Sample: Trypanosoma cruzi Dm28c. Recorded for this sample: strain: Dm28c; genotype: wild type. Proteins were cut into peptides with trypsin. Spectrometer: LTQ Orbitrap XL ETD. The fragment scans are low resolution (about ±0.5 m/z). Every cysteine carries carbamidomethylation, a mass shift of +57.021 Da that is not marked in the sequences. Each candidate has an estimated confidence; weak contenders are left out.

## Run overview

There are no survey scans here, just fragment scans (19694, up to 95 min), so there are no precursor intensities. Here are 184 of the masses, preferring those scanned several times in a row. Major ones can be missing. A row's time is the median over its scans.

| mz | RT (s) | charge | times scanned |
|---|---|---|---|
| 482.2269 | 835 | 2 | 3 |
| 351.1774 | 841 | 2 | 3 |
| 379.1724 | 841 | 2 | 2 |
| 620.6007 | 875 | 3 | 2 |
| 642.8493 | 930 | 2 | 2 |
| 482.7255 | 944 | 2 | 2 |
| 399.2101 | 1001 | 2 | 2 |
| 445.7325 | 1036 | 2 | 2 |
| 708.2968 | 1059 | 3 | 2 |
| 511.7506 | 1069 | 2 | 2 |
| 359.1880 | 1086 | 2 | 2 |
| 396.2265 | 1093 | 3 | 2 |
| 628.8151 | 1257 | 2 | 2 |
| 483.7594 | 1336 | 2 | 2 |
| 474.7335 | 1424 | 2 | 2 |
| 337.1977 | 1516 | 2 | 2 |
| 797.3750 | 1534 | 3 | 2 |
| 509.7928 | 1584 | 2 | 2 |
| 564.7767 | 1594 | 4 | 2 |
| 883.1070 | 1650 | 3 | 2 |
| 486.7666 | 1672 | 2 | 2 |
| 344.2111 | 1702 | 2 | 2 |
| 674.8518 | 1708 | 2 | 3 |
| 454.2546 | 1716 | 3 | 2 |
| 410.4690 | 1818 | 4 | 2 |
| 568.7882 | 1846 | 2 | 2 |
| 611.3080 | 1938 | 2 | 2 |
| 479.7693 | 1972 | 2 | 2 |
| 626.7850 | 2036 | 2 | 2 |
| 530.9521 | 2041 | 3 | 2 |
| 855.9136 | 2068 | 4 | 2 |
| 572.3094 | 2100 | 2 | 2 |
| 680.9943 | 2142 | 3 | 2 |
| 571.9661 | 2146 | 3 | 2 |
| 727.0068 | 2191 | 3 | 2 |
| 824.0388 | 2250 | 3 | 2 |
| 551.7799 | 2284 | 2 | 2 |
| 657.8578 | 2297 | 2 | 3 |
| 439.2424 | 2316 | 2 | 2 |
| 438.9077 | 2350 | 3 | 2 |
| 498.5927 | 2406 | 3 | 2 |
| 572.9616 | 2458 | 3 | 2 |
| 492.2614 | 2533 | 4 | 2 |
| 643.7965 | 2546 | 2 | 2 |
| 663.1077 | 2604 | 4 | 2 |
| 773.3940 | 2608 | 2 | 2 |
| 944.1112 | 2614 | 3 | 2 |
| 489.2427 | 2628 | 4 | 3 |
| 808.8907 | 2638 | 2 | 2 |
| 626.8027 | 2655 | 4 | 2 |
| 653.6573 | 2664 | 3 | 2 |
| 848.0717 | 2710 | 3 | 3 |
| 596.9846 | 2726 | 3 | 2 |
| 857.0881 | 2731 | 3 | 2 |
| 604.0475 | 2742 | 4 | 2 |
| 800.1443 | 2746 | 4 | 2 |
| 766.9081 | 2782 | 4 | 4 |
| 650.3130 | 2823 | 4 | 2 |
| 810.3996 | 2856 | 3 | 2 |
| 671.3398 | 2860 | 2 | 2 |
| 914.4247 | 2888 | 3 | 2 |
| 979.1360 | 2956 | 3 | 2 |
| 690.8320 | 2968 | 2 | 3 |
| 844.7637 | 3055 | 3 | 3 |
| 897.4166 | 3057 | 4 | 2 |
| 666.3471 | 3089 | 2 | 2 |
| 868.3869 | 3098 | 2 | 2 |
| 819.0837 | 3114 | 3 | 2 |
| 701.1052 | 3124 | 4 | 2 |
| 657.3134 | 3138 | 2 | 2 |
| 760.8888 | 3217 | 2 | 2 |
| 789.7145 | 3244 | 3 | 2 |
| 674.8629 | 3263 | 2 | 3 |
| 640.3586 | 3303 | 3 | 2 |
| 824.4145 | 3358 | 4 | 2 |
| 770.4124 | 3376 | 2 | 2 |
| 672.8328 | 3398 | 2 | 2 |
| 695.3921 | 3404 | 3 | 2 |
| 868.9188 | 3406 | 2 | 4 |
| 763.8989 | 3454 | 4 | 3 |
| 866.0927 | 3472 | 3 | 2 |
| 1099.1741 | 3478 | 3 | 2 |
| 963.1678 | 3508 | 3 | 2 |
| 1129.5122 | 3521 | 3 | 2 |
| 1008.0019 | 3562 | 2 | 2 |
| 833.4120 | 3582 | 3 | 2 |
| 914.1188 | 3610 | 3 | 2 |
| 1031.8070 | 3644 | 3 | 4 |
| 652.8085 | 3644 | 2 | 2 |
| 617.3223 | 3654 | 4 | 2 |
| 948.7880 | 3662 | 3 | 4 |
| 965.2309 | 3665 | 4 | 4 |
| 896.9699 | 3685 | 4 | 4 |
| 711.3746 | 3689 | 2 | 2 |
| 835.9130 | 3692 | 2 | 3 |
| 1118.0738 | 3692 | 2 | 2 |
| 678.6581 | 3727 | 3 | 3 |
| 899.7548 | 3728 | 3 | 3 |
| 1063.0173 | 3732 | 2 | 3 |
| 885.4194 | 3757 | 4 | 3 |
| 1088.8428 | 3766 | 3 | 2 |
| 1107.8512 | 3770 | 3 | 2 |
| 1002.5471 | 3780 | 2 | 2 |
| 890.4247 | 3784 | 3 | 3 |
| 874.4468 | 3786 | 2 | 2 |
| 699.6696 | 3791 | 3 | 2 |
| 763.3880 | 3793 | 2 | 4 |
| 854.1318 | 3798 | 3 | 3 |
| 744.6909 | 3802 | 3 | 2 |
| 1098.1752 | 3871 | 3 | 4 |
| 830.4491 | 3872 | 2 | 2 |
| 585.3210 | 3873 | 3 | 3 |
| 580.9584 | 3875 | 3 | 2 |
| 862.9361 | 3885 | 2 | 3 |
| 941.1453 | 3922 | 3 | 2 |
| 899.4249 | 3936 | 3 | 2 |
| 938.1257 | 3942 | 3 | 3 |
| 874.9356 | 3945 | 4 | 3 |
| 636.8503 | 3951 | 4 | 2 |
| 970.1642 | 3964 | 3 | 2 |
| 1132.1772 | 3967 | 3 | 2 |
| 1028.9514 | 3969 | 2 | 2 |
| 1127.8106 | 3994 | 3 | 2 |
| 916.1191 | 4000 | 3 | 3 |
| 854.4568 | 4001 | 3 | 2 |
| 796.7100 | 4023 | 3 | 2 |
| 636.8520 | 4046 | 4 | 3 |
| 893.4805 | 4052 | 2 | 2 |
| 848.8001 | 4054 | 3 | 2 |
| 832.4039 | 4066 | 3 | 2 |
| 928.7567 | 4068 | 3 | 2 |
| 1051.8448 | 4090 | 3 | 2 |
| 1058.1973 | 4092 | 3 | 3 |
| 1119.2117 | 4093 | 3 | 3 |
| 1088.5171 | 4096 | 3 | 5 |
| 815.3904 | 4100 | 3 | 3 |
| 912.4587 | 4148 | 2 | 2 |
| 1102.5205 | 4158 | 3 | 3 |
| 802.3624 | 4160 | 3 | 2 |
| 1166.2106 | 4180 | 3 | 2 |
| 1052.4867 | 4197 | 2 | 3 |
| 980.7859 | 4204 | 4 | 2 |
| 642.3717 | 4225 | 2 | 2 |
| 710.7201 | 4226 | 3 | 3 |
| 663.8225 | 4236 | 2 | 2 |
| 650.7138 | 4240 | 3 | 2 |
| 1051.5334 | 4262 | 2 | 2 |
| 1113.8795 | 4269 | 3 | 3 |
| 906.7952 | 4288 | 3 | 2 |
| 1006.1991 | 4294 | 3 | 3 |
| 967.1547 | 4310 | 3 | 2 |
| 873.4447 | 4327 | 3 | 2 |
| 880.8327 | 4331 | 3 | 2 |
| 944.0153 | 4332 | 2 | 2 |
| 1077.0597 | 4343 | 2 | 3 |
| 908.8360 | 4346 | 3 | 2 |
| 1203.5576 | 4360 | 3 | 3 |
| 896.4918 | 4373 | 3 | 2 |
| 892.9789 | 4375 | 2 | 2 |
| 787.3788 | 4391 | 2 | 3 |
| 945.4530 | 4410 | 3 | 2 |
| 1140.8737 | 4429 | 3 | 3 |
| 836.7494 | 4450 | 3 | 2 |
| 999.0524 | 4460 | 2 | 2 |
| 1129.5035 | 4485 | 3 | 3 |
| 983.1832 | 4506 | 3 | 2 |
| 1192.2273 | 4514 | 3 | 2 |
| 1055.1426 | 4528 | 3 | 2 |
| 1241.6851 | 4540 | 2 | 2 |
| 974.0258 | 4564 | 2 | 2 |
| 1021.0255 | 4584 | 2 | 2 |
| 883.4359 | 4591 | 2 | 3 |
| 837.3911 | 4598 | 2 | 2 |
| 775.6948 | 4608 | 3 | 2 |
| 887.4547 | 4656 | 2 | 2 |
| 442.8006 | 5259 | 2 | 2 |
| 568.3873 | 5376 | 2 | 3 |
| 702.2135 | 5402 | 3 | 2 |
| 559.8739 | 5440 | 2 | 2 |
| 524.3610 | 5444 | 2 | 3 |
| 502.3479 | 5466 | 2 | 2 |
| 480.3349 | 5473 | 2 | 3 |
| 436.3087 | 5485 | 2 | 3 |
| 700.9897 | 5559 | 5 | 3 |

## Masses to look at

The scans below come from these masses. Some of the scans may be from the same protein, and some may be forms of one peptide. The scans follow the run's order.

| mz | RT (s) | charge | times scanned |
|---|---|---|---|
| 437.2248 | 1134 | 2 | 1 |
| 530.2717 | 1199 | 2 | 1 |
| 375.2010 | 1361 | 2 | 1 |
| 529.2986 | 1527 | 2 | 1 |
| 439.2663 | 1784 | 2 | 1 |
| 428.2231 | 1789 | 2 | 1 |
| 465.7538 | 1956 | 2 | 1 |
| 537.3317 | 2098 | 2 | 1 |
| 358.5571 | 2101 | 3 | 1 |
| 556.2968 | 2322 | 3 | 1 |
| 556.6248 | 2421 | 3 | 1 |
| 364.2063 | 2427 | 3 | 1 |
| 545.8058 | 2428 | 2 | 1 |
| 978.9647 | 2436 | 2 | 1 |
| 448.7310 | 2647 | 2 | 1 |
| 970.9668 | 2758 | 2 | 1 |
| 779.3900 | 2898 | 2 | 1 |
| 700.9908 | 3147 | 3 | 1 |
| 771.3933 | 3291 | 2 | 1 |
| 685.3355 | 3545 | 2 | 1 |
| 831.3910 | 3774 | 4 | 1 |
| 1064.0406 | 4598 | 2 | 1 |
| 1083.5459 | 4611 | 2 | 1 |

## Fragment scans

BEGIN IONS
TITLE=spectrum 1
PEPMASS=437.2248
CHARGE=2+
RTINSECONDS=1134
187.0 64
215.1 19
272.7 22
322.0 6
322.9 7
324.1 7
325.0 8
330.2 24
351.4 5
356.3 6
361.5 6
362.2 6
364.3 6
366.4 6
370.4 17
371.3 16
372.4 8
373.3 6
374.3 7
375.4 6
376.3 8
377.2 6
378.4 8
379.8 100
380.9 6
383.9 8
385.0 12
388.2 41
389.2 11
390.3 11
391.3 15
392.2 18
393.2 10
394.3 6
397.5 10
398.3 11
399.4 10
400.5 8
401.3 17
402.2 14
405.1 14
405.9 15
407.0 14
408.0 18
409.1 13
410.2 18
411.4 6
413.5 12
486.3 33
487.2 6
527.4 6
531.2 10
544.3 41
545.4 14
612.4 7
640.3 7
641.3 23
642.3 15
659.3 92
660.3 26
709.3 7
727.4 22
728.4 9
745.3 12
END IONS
Hits:
1. DVDRPGSK | 99%
Interpreted peaks: a_2 187.0 | b_2 215.1 | y_5^2 272.7 | b_3 or y_6^2 330.2 | y_7^2 379.8 | y_4 388.2 | y_4 isotope 389.2 | b_4 486.3 | b_4 isotope 487.2 | y_5-NH3 527.4 | y_5 544.3 | y_5 isotope 545.4 | a_6 612.4 | b_6 640.3 | y_6-H2O 641.3 | y_6 659.3 | y_6 isotope 660.3 | b_7-H2O 709.3 | b_7 727.4 | b_7 isotope 728.4

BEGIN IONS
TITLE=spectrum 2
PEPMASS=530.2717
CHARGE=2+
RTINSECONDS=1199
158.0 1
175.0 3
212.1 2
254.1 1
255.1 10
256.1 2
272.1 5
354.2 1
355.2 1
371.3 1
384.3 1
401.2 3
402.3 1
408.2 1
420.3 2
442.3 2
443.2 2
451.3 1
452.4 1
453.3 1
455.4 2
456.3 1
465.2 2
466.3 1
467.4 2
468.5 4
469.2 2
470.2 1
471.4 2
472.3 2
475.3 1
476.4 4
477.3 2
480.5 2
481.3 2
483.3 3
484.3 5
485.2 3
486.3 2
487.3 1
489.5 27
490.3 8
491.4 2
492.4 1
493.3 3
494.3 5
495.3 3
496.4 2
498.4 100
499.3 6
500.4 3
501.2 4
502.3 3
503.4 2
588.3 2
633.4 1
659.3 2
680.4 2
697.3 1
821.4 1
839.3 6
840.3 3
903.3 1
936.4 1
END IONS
Hits:
1. RPM[Oxidation]APQTSR | 90%
Interpreted peaks: y_1 175.0 | b_3 401.2 | b_4 472.3 | b_6-NH3 680.4

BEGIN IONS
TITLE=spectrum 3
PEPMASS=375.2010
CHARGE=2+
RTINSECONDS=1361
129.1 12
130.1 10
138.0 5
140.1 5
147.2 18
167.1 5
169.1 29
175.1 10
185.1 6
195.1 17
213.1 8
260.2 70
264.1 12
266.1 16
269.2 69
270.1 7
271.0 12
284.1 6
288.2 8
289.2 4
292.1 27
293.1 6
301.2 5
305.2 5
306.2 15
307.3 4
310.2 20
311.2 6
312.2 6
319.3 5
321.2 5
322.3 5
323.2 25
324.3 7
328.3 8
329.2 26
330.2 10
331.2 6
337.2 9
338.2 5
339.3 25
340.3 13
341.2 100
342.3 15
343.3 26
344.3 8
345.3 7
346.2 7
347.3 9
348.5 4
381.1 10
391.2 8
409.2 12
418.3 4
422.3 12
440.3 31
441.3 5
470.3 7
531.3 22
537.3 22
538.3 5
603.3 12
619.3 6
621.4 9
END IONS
Hits:
1. [Gln->pyro-Glu]-QTPVGHK | 95%
Interpreted peaks: y_1-H2O 129.1 | y_1 147.2 | a_2 185.1 | b_2-H2O 195.1 | b_2 213.1 | y_2-H2O 266.1 | y_5^2 269.2 | y_2 284.1 | b_3-H2O 292.1 | b_3 310.2 | y_3-H2O 323.2 | y_3 341.2 | b_4-H2O 391.2 | b_4 409.2 | y_4 440.3 | y_4 isotope 441.3 | y_5 537.3 | y_5 isotope 538.3 | b_6 603.3 | y_6-NH3 621.4

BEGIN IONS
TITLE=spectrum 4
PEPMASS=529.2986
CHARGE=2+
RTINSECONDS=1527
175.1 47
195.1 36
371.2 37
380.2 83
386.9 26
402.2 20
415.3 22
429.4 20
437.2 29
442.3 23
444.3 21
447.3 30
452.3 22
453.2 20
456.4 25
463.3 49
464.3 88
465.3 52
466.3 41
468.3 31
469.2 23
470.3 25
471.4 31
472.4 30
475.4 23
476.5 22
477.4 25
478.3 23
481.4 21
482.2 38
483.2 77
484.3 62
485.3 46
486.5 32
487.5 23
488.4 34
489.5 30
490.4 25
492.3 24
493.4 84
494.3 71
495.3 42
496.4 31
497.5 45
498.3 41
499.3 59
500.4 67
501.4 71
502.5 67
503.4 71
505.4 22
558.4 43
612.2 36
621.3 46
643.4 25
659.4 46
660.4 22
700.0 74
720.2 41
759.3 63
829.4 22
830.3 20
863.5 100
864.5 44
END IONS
Hits:
1. GHGFTGVVKR | 99%
Interpreted peaks: y_1 175.1 | b_2 195.1 | y_3 402.2 | b_9^2 442.3 | b_5-H2O 482.2 | y_4 501.4 | y_5 558.4 | y_6 659.4 | y_6 isotope 660.4 | y_8 863.5 | y_8 isotope 864.5

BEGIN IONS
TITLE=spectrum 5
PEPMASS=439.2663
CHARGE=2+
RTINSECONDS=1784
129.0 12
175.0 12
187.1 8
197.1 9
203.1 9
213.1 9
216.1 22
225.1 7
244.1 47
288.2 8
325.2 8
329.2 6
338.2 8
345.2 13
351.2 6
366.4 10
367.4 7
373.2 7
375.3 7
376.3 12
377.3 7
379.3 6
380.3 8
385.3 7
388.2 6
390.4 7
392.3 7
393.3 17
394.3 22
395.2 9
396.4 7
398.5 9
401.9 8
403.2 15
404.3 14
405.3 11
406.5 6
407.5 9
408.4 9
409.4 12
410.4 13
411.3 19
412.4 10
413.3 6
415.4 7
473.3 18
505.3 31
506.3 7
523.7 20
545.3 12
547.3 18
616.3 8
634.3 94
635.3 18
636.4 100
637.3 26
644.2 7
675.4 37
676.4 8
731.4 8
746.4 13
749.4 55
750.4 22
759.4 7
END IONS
Hits:
1. KIYQLGR | 95%
Interpreted peaks: y_1 175.0 | b_2-NH3 225.1 | y_3 345.2 | y_6^2 375.3 | b_3-NH3 388.2 | y_4 473.3 | y_5 636.4 | y_5 isotope 637.3 | y_6 749.4 | y_6 isotope 750.4

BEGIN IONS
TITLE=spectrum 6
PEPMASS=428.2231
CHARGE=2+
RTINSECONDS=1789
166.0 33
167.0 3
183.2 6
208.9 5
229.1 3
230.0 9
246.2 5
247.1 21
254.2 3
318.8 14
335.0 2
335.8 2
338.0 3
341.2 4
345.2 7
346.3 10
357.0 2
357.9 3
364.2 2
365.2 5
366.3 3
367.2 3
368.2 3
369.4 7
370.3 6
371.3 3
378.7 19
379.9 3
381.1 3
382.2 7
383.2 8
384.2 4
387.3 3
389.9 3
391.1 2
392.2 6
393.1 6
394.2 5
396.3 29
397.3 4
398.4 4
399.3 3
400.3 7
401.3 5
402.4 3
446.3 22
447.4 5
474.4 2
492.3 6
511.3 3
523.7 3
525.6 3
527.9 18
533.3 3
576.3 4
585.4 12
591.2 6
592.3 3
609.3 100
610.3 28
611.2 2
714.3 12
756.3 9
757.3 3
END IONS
Hits:
1. VM[Oxidation]YTVAR | 99%
Interpreted peaks: b_2-NH3 230.0 | y_2 246.2 | b_2 247.1 | y_3 345.2 | y_6^2 378.7 | a_3 382.2 | b_3-H2O 392.2 | y_4 446.3 | y_4 isotope 447.4 | b_4 511.3 | y_5 609.3 | y_6 756.3 | y_6 isotope 757.3

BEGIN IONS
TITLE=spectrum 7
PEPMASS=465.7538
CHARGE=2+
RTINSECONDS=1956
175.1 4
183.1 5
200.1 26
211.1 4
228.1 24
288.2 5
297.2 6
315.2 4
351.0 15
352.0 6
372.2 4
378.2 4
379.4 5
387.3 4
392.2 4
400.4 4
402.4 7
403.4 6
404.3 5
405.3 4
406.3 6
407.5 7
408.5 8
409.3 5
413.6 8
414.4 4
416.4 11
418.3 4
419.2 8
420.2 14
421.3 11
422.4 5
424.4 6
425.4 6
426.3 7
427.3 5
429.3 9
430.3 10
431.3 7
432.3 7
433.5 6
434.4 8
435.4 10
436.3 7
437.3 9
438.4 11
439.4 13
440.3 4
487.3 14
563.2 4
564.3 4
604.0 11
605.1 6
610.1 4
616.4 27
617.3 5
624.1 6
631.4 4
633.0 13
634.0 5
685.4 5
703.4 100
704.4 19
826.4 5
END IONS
Hits:
1. EANTQVLR | 65%
2. AKDVVNER | 15%
More than one sequence is compatible with the scan.
Interpreted peaks for the first candidate: y_1 175.1 | b_2-H2O 183.1 | y_2 288.2 | b_3-H2O 297.2 | b_3 315.2 | y_3 387.3 | b_4 416.4 | y_5 616.4 | y_5 isotope 617.3

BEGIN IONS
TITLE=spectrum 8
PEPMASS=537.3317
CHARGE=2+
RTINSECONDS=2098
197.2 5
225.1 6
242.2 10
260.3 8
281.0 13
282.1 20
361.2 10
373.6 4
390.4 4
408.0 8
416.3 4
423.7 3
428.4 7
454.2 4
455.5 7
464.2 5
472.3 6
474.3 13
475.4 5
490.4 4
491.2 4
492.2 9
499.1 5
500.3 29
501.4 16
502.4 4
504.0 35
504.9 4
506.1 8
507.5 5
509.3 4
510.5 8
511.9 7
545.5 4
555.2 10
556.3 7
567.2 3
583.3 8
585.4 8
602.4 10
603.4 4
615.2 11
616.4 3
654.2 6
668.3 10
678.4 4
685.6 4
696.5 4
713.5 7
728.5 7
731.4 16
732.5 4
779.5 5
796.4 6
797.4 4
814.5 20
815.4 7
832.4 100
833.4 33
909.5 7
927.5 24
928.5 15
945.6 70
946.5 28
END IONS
Hits:
1. KLTEQITLK | 99%
Interpreted peaks: b_2-NH3 225.1 | b_2 242.2 | y_2 260.3 | y_3 361.2 | b_4-H2O 454.2 | b_4 472.3 | y_4 474.3 | y_4 isotope 475.4 | b_5-NH3 583.3 | y_5-NH3 585.4 | y_5 602.4 | y_5 isotope 603.4 | b_6-NH3 696.5 | y_6 731.4 | y_6 isotope 732.5 | b_7-H2O 796.4 | b_7 814.5 | y_7 832.4 | y_7 isotope 833.4 | b_8-H2O 909.5 | b_8 927.5 | y_8 945.6 | y_8 isotope 946.5

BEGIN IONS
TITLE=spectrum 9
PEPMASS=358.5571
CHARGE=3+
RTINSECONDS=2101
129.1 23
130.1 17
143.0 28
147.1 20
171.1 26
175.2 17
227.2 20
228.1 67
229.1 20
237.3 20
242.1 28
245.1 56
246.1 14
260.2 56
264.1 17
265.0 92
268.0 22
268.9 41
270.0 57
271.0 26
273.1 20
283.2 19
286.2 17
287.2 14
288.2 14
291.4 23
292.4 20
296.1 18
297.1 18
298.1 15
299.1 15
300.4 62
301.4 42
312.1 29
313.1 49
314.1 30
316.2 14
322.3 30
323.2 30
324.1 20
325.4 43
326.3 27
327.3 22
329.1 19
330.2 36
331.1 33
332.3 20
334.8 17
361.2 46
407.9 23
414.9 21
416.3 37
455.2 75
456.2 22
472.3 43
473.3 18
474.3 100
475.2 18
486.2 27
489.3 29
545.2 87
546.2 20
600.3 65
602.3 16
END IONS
The same neutral mass as scan 8, in a different charge state and at about the same time. Shared peaks include that scan's b_2, b_4, y_2, y_3, y_4 and y_5.
Hits:
1. KLTEQITLK | 99%
Interpreted peaks: y_1-H2O 129.1 | y_1 147.1 | b_2 242.1 | y_2 260.2 | y_3 361.2 | b_7^2 or y_7-H2O^2 407.9 | b_4 472.3 | y_4 474.3 | y_4 isotope 475.2 | b_5 600.3 | y_5 602.3

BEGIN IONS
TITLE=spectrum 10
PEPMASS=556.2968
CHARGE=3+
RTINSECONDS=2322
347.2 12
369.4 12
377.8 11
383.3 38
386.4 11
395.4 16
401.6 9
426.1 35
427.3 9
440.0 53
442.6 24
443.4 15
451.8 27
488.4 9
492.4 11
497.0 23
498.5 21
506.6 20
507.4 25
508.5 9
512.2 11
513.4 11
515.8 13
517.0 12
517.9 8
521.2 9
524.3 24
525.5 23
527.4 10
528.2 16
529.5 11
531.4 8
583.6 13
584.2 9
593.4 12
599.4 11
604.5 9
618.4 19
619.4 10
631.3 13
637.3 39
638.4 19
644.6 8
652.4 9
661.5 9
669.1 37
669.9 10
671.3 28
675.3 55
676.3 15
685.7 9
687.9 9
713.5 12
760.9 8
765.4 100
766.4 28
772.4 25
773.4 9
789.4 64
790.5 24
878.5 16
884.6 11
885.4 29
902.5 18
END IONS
Hits:
1. AHVSEIQINGGTIAEK | 99%
Interpreted peaks: y_3 347.2 | b_7^2 383.3 | y_8^2 395.4 | b_8^2 440.0 | y_9^2 451.8 | b_9^2 497.0 | y_10^2 515.8 | b_5 524.3 | b_12^2 604.5 | y_6 618.4 | y_6 isotope 619.4 | b_6 637.3 | b_6 isotope 638.4 | y_7 675.3 | y_7 isotope 676.3 | b_15^2 760.9 | b_7 765.4 | b_7 isotope 766.4 | y_8 789.4 | y_8 isotope 790.5 | b_8 878.5 | y_9 902.5

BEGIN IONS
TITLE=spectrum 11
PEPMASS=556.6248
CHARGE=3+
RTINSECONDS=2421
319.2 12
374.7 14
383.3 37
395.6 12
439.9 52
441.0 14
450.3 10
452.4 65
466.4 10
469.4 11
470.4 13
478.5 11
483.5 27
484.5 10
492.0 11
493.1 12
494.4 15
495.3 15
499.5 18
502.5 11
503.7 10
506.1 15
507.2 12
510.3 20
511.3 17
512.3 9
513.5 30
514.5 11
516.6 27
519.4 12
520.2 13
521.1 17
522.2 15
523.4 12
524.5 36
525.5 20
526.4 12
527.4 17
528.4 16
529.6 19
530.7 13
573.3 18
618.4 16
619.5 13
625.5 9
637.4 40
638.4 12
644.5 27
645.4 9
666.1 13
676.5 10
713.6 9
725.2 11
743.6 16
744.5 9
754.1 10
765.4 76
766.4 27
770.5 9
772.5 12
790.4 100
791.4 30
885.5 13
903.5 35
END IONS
Relative to scan 10, this peptide measures about 0.98 Da heavier. The peaks in common include scan 10's b_7, b_7^2, b_8^2 and y_6.
Hits:
1. AHVSEIQIN[Deamidated]GGTIAEK | 55%
Interpreted peaks: b_6^2 319.2 | b_7^2 383.3 | b_8^2 439.9 | y_9^2 452.4 | y_6 618.4 | b_6 or y_12^2 637.4 | b_7 765.4 | b_7 isotope 766.4 | y_8 790.4 | y_8 isotope 791.4 | y_9 903.5

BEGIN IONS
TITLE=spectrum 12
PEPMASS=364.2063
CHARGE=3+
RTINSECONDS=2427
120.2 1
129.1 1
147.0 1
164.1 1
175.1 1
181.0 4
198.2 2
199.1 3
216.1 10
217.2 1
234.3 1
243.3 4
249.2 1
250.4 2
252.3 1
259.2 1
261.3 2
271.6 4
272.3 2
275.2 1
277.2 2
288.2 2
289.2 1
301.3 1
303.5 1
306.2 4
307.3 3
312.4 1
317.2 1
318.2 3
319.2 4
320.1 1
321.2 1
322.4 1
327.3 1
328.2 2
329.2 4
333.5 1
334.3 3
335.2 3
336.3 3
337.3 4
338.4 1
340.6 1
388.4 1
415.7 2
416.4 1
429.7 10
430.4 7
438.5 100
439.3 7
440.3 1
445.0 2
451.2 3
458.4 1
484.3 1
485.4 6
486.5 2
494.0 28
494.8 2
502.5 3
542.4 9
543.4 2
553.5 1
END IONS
Hits:
1. SQWFGPLKK | 99%
Interpreted peaks: b_2-NH3 199.1 | b_2 216.1 | y_4^2 243.3 | y_7-NH3^2 or y_7-H2O^2 429.7 | y_7^2 438.5 | y_4 485.4 | y_4 isotope 486.5 | y_8-NH3^2 494.0 | y_8^2 502.5 | y_5 542.4 | y_5 isotope 543.4

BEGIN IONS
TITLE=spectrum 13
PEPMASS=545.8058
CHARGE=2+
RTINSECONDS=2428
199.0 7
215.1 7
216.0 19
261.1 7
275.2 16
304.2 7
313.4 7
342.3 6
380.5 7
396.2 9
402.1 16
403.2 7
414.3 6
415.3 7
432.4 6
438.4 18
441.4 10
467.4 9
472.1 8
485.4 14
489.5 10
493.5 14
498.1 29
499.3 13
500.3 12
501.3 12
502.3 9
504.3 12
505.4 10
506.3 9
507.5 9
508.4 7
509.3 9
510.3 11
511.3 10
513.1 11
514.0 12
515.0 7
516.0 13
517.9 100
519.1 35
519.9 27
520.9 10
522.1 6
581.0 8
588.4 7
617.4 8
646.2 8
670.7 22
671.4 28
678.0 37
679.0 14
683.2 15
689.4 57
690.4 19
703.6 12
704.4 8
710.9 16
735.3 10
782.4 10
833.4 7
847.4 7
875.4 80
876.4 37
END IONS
The same neutral mass as scan 12, in a different charge state and at about the same time. The peaks in common include that scan's b_2, y_4 and y_7^2.
Hits:
1. SQWFGPLKK | 99%
Interpreted peaks: b_2-NH3 199.0 | b_2 216.0 | y_2 275.2 | b_3 402.1 | y_7^2 438.4 | y_4 485.4 | y_6 689.4 | y_6 isotope 690.4 | y_7 875.4 | y_7 isotope 876.4

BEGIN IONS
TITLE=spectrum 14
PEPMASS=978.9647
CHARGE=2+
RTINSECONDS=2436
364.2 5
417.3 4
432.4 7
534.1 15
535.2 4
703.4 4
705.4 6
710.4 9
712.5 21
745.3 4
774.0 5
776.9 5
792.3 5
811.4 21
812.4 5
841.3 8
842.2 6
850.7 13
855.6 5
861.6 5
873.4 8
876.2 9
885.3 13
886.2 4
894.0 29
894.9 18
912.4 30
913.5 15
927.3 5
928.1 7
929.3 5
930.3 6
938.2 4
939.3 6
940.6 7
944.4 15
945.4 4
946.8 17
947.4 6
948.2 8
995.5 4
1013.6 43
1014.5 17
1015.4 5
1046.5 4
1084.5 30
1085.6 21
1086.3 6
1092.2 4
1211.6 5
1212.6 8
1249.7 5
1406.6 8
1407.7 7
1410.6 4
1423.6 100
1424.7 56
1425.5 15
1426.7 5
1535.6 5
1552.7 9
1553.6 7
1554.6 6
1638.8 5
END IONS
Hits:
1. AVSM[Oxidation]EPNQATTTYDLTAK | 99%
Interpreted peaks: b_5 534.1 | b_5 isotope 535.2 | y_13-H2O^2 703.4 | y_6 710.4 | y_13^2 712.5 | b_7 745.3 | y_14^2 776.9 | y_7 811.4 | y_7 isotope 812.4 | y_15^2 850.7 | b_8 873.4 | y_16^2 894.0 | y_8 912.4 | y_8 isotope 913.5 | b_9-NH3 927.3 | b_9 944.4 | b_9 isotope 945.4 | y_9-H2O 995.5 | y_9 1013.6 | y_9 isotope 1014.5 | y_10 1084.5 | y_10 isotope 1085.6 | y_11 1212.6 | y_13-NH3 1406.6 | y_13-NH3 isotope 1407.7 | b_13 1410.6 | y_13 1423.6 | y_13 isotope 1424.7 | y_14-NH3 1535.6 | y_14 1552.7 | y_14 isotope 1553.6 | b_15 1638.8

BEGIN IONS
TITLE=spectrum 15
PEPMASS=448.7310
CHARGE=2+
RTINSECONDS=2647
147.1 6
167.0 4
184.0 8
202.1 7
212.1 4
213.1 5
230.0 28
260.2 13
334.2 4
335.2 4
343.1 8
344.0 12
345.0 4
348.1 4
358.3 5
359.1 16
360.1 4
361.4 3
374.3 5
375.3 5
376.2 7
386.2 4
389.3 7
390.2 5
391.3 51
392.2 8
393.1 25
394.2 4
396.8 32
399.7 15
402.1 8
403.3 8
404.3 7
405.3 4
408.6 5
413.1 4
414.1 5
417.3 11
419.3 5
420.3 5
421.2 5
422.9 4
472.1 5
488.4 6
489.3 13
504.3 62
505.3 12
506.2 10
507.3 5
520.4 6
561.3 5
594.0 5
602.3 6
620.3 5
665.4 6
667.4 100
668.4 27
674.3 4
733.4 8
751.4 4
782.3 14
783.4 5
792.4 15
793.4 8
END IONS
Hits:
1. NDYIMLK | 99%
Interpreted peaks: y_1 147.1 | a_2 202.1 | b_2-H2O 212.1 | b_2-NH3 213.1 | b_2 230.0 | y_2 260.2 | b_3-NH3 376.2 | y_3 391.3 | y_3 isotope 392.2 | b_3 393.1 | b_3 isotope 394.2 | b_4-NH3 489.3 | y_4 504.3 | y_4 isotope 505.3 | y_5 667.4 | y_5 isotope 668.4 | b_6-NH3 733.4 | y_6 782.3 | y_6 isotope 783.4

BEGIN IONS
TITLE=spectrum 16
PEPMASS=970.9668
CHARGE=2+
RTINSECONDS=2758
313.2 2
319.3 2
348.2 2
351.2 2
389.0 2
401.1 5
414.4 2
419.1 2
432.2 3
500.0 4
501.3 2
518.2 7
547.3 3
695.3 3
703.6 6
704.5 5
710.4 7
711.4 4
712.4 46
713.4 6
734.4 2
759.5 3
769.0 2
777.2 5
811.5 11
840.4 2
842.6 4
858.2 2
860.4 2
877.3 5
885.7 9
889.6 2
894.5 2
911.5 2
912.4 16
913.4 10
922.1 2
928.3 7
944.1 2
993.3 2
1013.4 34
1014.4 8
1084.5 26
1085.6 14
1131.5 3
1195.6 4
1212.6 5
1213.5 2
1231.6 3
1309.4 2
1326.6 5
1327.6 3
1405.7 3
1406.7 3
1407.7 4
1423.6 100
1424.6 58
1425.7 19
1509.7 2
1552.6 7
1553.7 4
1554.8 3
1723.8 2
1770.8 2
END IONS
Against scan 14, this peptide measures about 16.00 Da lighter. The peaks in common include scan 14's y_7, y_8, y_9, y_10, y_11, y_13, y_13^2 and y_14. Shifted by that mass, divided by the ion's charge: that scan's b_5 to 518.2, b_9 to 928.3, y_16^2 to 885.7.
Hits:
1. AVSMEPNQATTTYDLTAK | 99%
Interpreted peaks: y_3 319.3 | b_4 389.0 | y_4 432.2 | b_5-H2O 500.0 | b_5 518.2 | y_5 547.3 | y_6 710.4 | y_13^2 712.4 | y_7 811.5 | b_8-NH3 840.4 | y_16^2 885.7 | y_8-H2O 894.5 | b_9-NH3 911.5 | y_8 912.4 | y_8 isotope 913.4 | b_9 928.3 | y_9 1013.4 | y_9 isotope 1014.4 | y_10 1084.5 | y_10 isotope 1085.6 | y_11-NH3 1195.6 | y_11 1212.6 | b_12 1231.6 | y_12 1326.6 | y_12 isotope 1327.6 | y_13-H2O 1405.7 | y_13 1423.6 | y_13 isotope 1424.6 | b_14 1509.7 | y_14 1552.6 | y_14 isotope 1553.7 | b_16 1723.8 | y_16 1770.8

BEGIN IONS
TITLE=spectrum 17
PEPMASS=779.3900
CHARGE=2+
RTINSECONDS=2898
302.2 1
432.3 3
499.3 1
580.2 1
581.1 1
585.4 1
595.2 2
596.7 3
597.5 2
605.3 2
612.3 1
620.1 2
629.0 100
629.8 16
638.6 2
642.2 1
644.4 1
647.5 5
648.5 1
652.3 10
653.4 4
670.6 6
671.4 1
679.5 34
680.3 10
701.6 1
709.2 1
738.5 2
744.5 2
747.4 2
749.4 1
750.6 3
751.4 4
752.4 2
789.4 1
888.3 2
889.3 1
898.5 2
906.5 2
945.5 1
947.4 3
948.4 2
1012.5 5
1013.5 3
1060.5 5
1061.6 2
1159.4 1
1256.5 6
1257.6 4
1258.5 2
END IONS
Hits:
1. SITPM[Oxidation]GGFVGYGTVR | 99%
Interpreted peaks: y_4 432.3 | y_5 595.2 | y_12^2 629.0 | y_6 652.3 | y_6 isotope 653.4 | y_13^2 679.5 | y_7 751.4 | y_7 isotope 752.4 | b_9-H2O 888.3 | b_9-H2O isotope 889.3 | y_8 898.5 | b_9 906.5 | y_10 1012.5 | y_10 isotope 1013.5

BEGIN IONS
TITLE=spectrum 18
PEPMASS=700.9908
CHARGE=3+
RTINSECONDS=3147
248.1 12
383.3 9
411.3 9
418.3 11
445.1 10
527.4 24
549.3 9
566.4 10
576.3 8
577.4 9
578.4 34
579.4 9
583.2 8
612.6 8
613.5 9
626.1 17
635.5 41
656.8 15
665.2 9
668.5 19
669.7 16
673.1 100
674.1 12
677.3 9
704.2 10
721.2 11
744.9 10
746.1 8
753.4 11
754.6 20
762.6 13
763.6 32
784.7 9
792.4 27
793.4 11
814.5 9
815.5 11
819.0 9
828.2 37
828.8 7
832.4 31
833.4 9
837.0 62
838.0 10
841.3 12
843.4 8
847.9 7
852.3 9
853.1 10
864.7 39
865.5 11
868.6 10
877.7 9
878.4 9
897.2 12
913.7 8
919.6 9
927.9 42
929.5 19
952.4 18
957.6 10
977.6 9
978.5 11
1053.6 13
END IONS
Hits:
1. IDSIFQQSETCDVCAVTK | 99%
Interpreted peaks: y_2 248.1 | y_4 418.3 | y_9^2 527.4 | b_10-H2O^2 566.4 | b_5 576.3 | y_5 578.4 | y_5 isotope 579.4 | y_11^2 635.5 | y_6 677.3 | b_13-H2O^2 753.4 | b_13^2 762.6 | y_13^2 763.6 | y_7 792.4 | y_7 isotope 793.4 | y_14-NH3^2 828.8 | b_7 832.4 | b_7 isotope 833.4 | y_14^2 837.0 | y_8 952.4 | y_9 1053.6

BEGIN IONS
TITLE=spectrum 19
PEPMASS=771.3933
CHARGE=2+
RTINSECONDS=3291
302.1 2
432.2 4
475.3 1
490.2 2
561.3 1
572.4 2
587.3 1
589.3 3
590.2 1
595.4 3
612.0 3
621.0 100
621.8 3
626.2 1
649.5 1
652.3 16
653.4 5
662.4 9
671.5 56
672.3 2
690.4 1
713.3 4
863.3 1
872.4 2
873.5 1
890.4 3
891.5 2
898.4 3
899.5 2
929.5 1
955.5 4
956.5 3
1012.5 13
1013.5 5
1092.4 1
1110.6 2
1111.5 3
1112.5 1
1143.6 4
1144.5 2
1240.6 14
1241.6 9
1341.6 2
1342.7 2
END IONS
Compared with scan 17, the neutral mass is about 15.99 Da lighter. The peaks in common include scan 17's y_4, y_5, y_6, y_8 and y_10. Moved by the same mass, divided by the ion's charge: that scan's b_9 to 890.4, y_12^2 to 621.0, y_13^2 to 671.5.
Hits:
1. SITPMGGFVGYGTVR | 99%
Interpreted peaks: b_3 302.1 | y_4 432.2 | b_6 587.3 | y_5 595.4 | y_12-H2O^2 612.0 | y_12^2 621.0 | y_6 652.3 | y_6 isotope 653.4 | y_13-H2O^2 662.4 | y_13^2 671.5 | b_9-H2O 872.4 | b_9-H2O isotope 873.5 | b_9 890.4 | b_9 isotope 891.5 | y_8 898.4 | y_8 isotope 899.5 | y_9 955.5 | y_9 isotope 956.5 | y_10 1012.5 | y_10 isotope 1013.5 | b_11 1110.6 | y_11 1143.6 | y_11 isotope 1144.5 | y_12 1240.6 | y_12 isotope 1241.6

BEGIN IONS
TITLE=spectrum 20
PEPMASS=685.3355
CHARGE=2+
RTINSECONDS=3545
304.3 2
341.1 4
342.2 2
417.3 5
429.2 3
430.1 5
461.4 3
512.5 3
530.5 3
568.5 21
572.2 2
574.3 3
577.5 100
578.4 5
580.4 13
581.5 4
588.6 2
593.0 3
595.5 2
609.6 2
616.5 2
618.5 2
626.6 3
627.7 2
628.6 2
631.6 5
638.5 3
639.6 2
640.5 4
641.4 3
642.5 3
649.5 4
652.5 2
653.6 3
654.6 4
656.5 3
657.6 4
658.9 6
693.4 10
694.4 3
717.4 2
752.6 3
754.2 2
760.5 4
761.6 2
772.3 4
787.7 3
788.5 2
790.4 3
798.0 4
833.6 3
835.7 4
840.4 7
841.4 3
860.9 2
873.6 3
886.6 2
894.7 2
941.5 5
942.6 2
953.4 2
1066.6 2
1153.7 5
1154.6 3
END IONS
Hits:
1. DTPDTFLYIER | 99%
Interpreted peaks: y_2 304.3 | y_3 417.3 | b_4 429.2 | y_9-H2O^2 568.5 | y_9^2 577.5 | y_4 580.4 | y_4 isotope 581.5 | y_5 693.4 | y_5 isotope 694.4 | b_7-H2O 772.3 | b_7 790.4 | y_6 840.4 | y_6 isotope 841.4 | y_7 941.5 | y_7 isotope 942.6 | b_8 953.4 | b_9 1066.6 | y_9 1153.7 | y_9 isotope 1154.6

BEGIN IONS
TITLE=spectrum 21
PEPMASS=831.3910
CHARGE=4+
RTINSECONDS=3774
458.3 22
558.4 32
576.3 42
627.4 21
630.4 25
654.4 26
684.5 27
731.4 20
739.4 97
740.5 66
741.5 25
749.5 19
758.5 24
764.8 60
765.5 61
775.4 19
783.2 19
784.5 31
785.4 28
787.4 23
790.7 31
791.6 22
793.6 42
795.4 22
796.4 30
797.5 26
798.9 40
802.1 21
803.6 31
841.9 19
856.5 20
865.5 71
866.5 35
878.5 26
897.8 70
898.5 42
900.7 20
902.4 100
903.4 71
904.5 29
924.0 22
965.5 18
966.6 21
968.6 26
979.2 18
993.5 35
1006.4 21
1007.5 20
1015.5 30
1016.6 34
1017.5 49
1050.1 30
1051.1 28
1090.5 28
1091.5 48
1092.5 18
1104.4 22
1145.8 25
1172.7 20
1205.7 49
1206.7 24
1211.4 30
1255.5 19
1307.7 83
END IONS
Hits: not identified

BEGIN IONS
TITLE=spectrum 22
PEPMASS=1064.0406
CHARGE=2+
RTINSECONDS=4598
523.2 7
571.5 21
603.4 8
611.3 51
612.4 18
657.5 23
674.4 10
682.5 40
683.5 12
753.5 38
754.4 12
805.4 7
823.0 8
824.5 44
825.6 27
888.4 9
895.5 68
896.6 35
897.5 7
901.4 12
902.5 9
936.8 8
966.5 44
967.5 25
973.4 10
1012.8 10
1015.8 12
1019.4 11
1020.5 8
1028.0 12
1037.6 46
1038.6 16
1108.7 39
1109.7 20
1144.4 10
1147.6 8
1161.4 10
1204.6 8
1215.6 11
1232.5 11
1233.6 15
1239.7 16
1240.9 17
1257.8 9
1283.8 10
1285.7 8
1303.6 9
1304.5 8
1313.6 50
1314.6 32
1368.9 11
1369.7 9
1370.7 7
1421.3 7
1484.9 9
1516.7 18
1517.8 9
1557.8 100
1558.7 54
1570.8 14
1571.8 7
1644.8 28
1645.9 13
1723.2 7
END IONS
Hits:
1. VGDDGLSDEMAAAAAAAPLLLR | 99%
Interpreted peaks: y_5 611.3 | y_5 isotope 612.4 | y_6 682.5 | y_6 isotope 683.5 | y_7 753.5 | y_7 isotope 754.4 | y_8 824.5 | y_8 isotope 825.6 | b_9 888.4 | y_9 895.5 | y_9 isotope 896.6 | y_10 966.5 | y_10 isotope 967.5 | b_10 1019.4 | b_10 isotope 1020.5 | y_11 1037.6 | y_11 isotope 1038.6 | y_12 1108.7 | y_12 isotope 1109.7 | b_12 1161.4 | b_13 1232.5 | y_13 1239.7 | b_14-H2O 1285.7 | b_14 1303.6 | b_14 isotope 1304.5 | y_14 1368.9 | y_14 isotope 1369.7 | b_17 1516.7 | b_17 isotope 1517.8 | y_16 1570.8 | y_16 isotope 1571.8

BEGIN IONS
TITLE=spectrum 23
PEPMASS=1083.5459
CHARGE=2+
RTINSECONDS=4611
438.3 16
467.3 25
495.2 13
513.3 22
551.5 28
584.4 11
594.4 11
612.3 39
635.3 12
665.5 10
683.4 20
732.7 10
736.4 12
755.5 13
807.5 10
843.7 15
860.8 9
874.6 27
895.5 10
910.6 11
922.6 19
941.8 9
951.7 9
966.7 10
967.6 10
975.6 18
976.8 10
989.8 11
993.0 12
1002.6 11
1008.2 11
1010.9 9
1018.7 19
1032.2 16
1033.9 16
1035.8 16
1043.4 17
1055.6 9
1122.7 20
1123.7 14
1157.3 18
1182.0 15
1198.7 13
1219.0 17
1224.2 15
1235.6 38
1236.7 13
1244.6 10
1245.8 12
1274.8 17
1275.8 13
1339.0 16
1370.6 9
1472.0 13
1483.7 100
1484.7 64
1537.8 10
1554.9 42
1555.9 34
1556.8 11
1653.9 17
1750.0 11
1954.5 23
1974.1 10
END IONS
Hits:
1. [Gln->pyro-Glu]-QHTYVAPTSYLDLLSTFAR | 90%
Interpreted peaks: b_4-H2O 495.2 | b_4 513.3 | a_5 584.4 | b_5-H2O 594.4 | b_5 612.3 | b_6-H2O 665.5 | b_6 683.4 | y_7 807.5 | y_8 922.6 | y_10 1198.7 | b_11 1244.6 | y_13 1483.7 | y_13 isotope 1484.7 | y_14 1554.9 | y_14 isotope 1555.9 | y_15 1653.9 | b_18-H2O 1974.1

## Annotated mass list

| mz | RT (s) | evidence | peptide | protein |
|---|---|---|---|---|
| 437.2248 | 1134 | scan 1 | DVDRPGSK | Ribosomal protein L13 (V5B599) |
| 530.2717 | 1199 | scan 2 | RPM[Oxidation]APQTSR | Ribosomal protein L13 (V5B599) |
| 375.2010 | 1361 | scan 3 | [Gln->pyro-Glu]-QTPVGHK | Ribosomal protein L13 (V5B599) |
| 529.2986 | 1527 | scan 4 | GHGFTGVVKR | Ribosomal protein L13 (V5B599) |
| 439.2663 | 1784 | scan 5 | KIYQLGR | Ribosomal protein L13 (V5B599) |
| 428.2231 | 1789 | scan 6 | VM[Oxidation]YTVAR | Ribosomal protein L13 (V5B599) |
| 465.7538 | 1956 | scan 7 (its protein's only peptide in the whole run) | EANTQVLR (uncertain) | Putative synaptojanin (A0A2V2VEM1), if the peptide is right (rests on one peptide) |
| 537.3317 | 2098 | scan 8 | KLTEQITLK | Ribosomal protein L13 (V5B599) |
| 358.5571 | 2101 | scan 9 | KLTEQITLK | Ribosomal protein L13 (V5B599) |
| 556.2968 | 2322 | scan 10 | AHVSEIQINGGTIAEK | Ribosomal protein L13 (V5B599) |
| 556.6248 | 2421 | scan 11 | AHVSEIQIN[Deamidated]GGTIAEK (uncertain) | Ribosomal protein L13 (V5B599), if the peptide is right |
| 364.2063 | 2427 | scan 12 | SQWFGPLKK | Ribosomal protein L13 (V5B599) |
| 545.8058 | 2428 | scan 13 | SQWFGPLKK | Ribosomal protein L13 (V5B599) |
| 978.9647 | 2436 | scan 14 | AVSM[Oxidation]EPNQATTTYDLTAK | Ribosomal protein L13 (V5B599) |
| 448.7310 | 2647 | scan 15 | NDYIMLK | Ribosomal protein L13 (V5B599) |
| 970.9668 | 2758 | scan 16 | AVSMEPNQATTTYDLTAK | Ribosomal protein L13 (V5B599) |
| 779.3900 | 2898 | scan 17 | SITPM[Oxidation]GGFVGYGTVR | Ribosomal protein L13 (V5B599) |
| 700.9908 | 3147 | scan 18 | IDSIFQQSETCDVCAVTK | Ribosomal protein L13 (V5B599) |
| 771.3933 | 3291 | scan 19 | SITPMGGFVGYGTVR | Ribosomal protein L13 (V5B599) |
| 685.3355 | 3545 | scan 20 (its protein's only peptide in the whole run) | DTPDTFLYIER | DUF4833 domain-containing protein (V5BDR4) (rests on one peptide) |
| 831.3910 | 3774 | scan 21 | unknown | - |
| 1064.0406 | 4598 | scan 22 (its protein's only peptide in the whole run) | VGDDGLSDEMAAAAAAAPLLLR | Uncharacterized protein (V5BF59) (rests on one peptide) |
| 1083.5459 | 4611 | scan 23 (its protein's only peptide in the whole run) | [Gln->pyro-Glu]-QHTYVAPTSYLDLLSTFAR | Dynein heavy chain (V5BFL3) (rests on one peptide) |

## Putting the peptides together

- Scans 1, 2, 3, 4, 5, 6, 8, 9, 10, 12, 13, 14, 15, 16, 17, 18 and 19: 13 peptides of Ribosomal protein L13 (TCDM_02783, V5B599). These scans cover residues 96-103, 131-137, 218-233, 247-274, 302-308, 323-369, 384-401 and 421-429 of its 465 residues. Scan 11 may belong here too.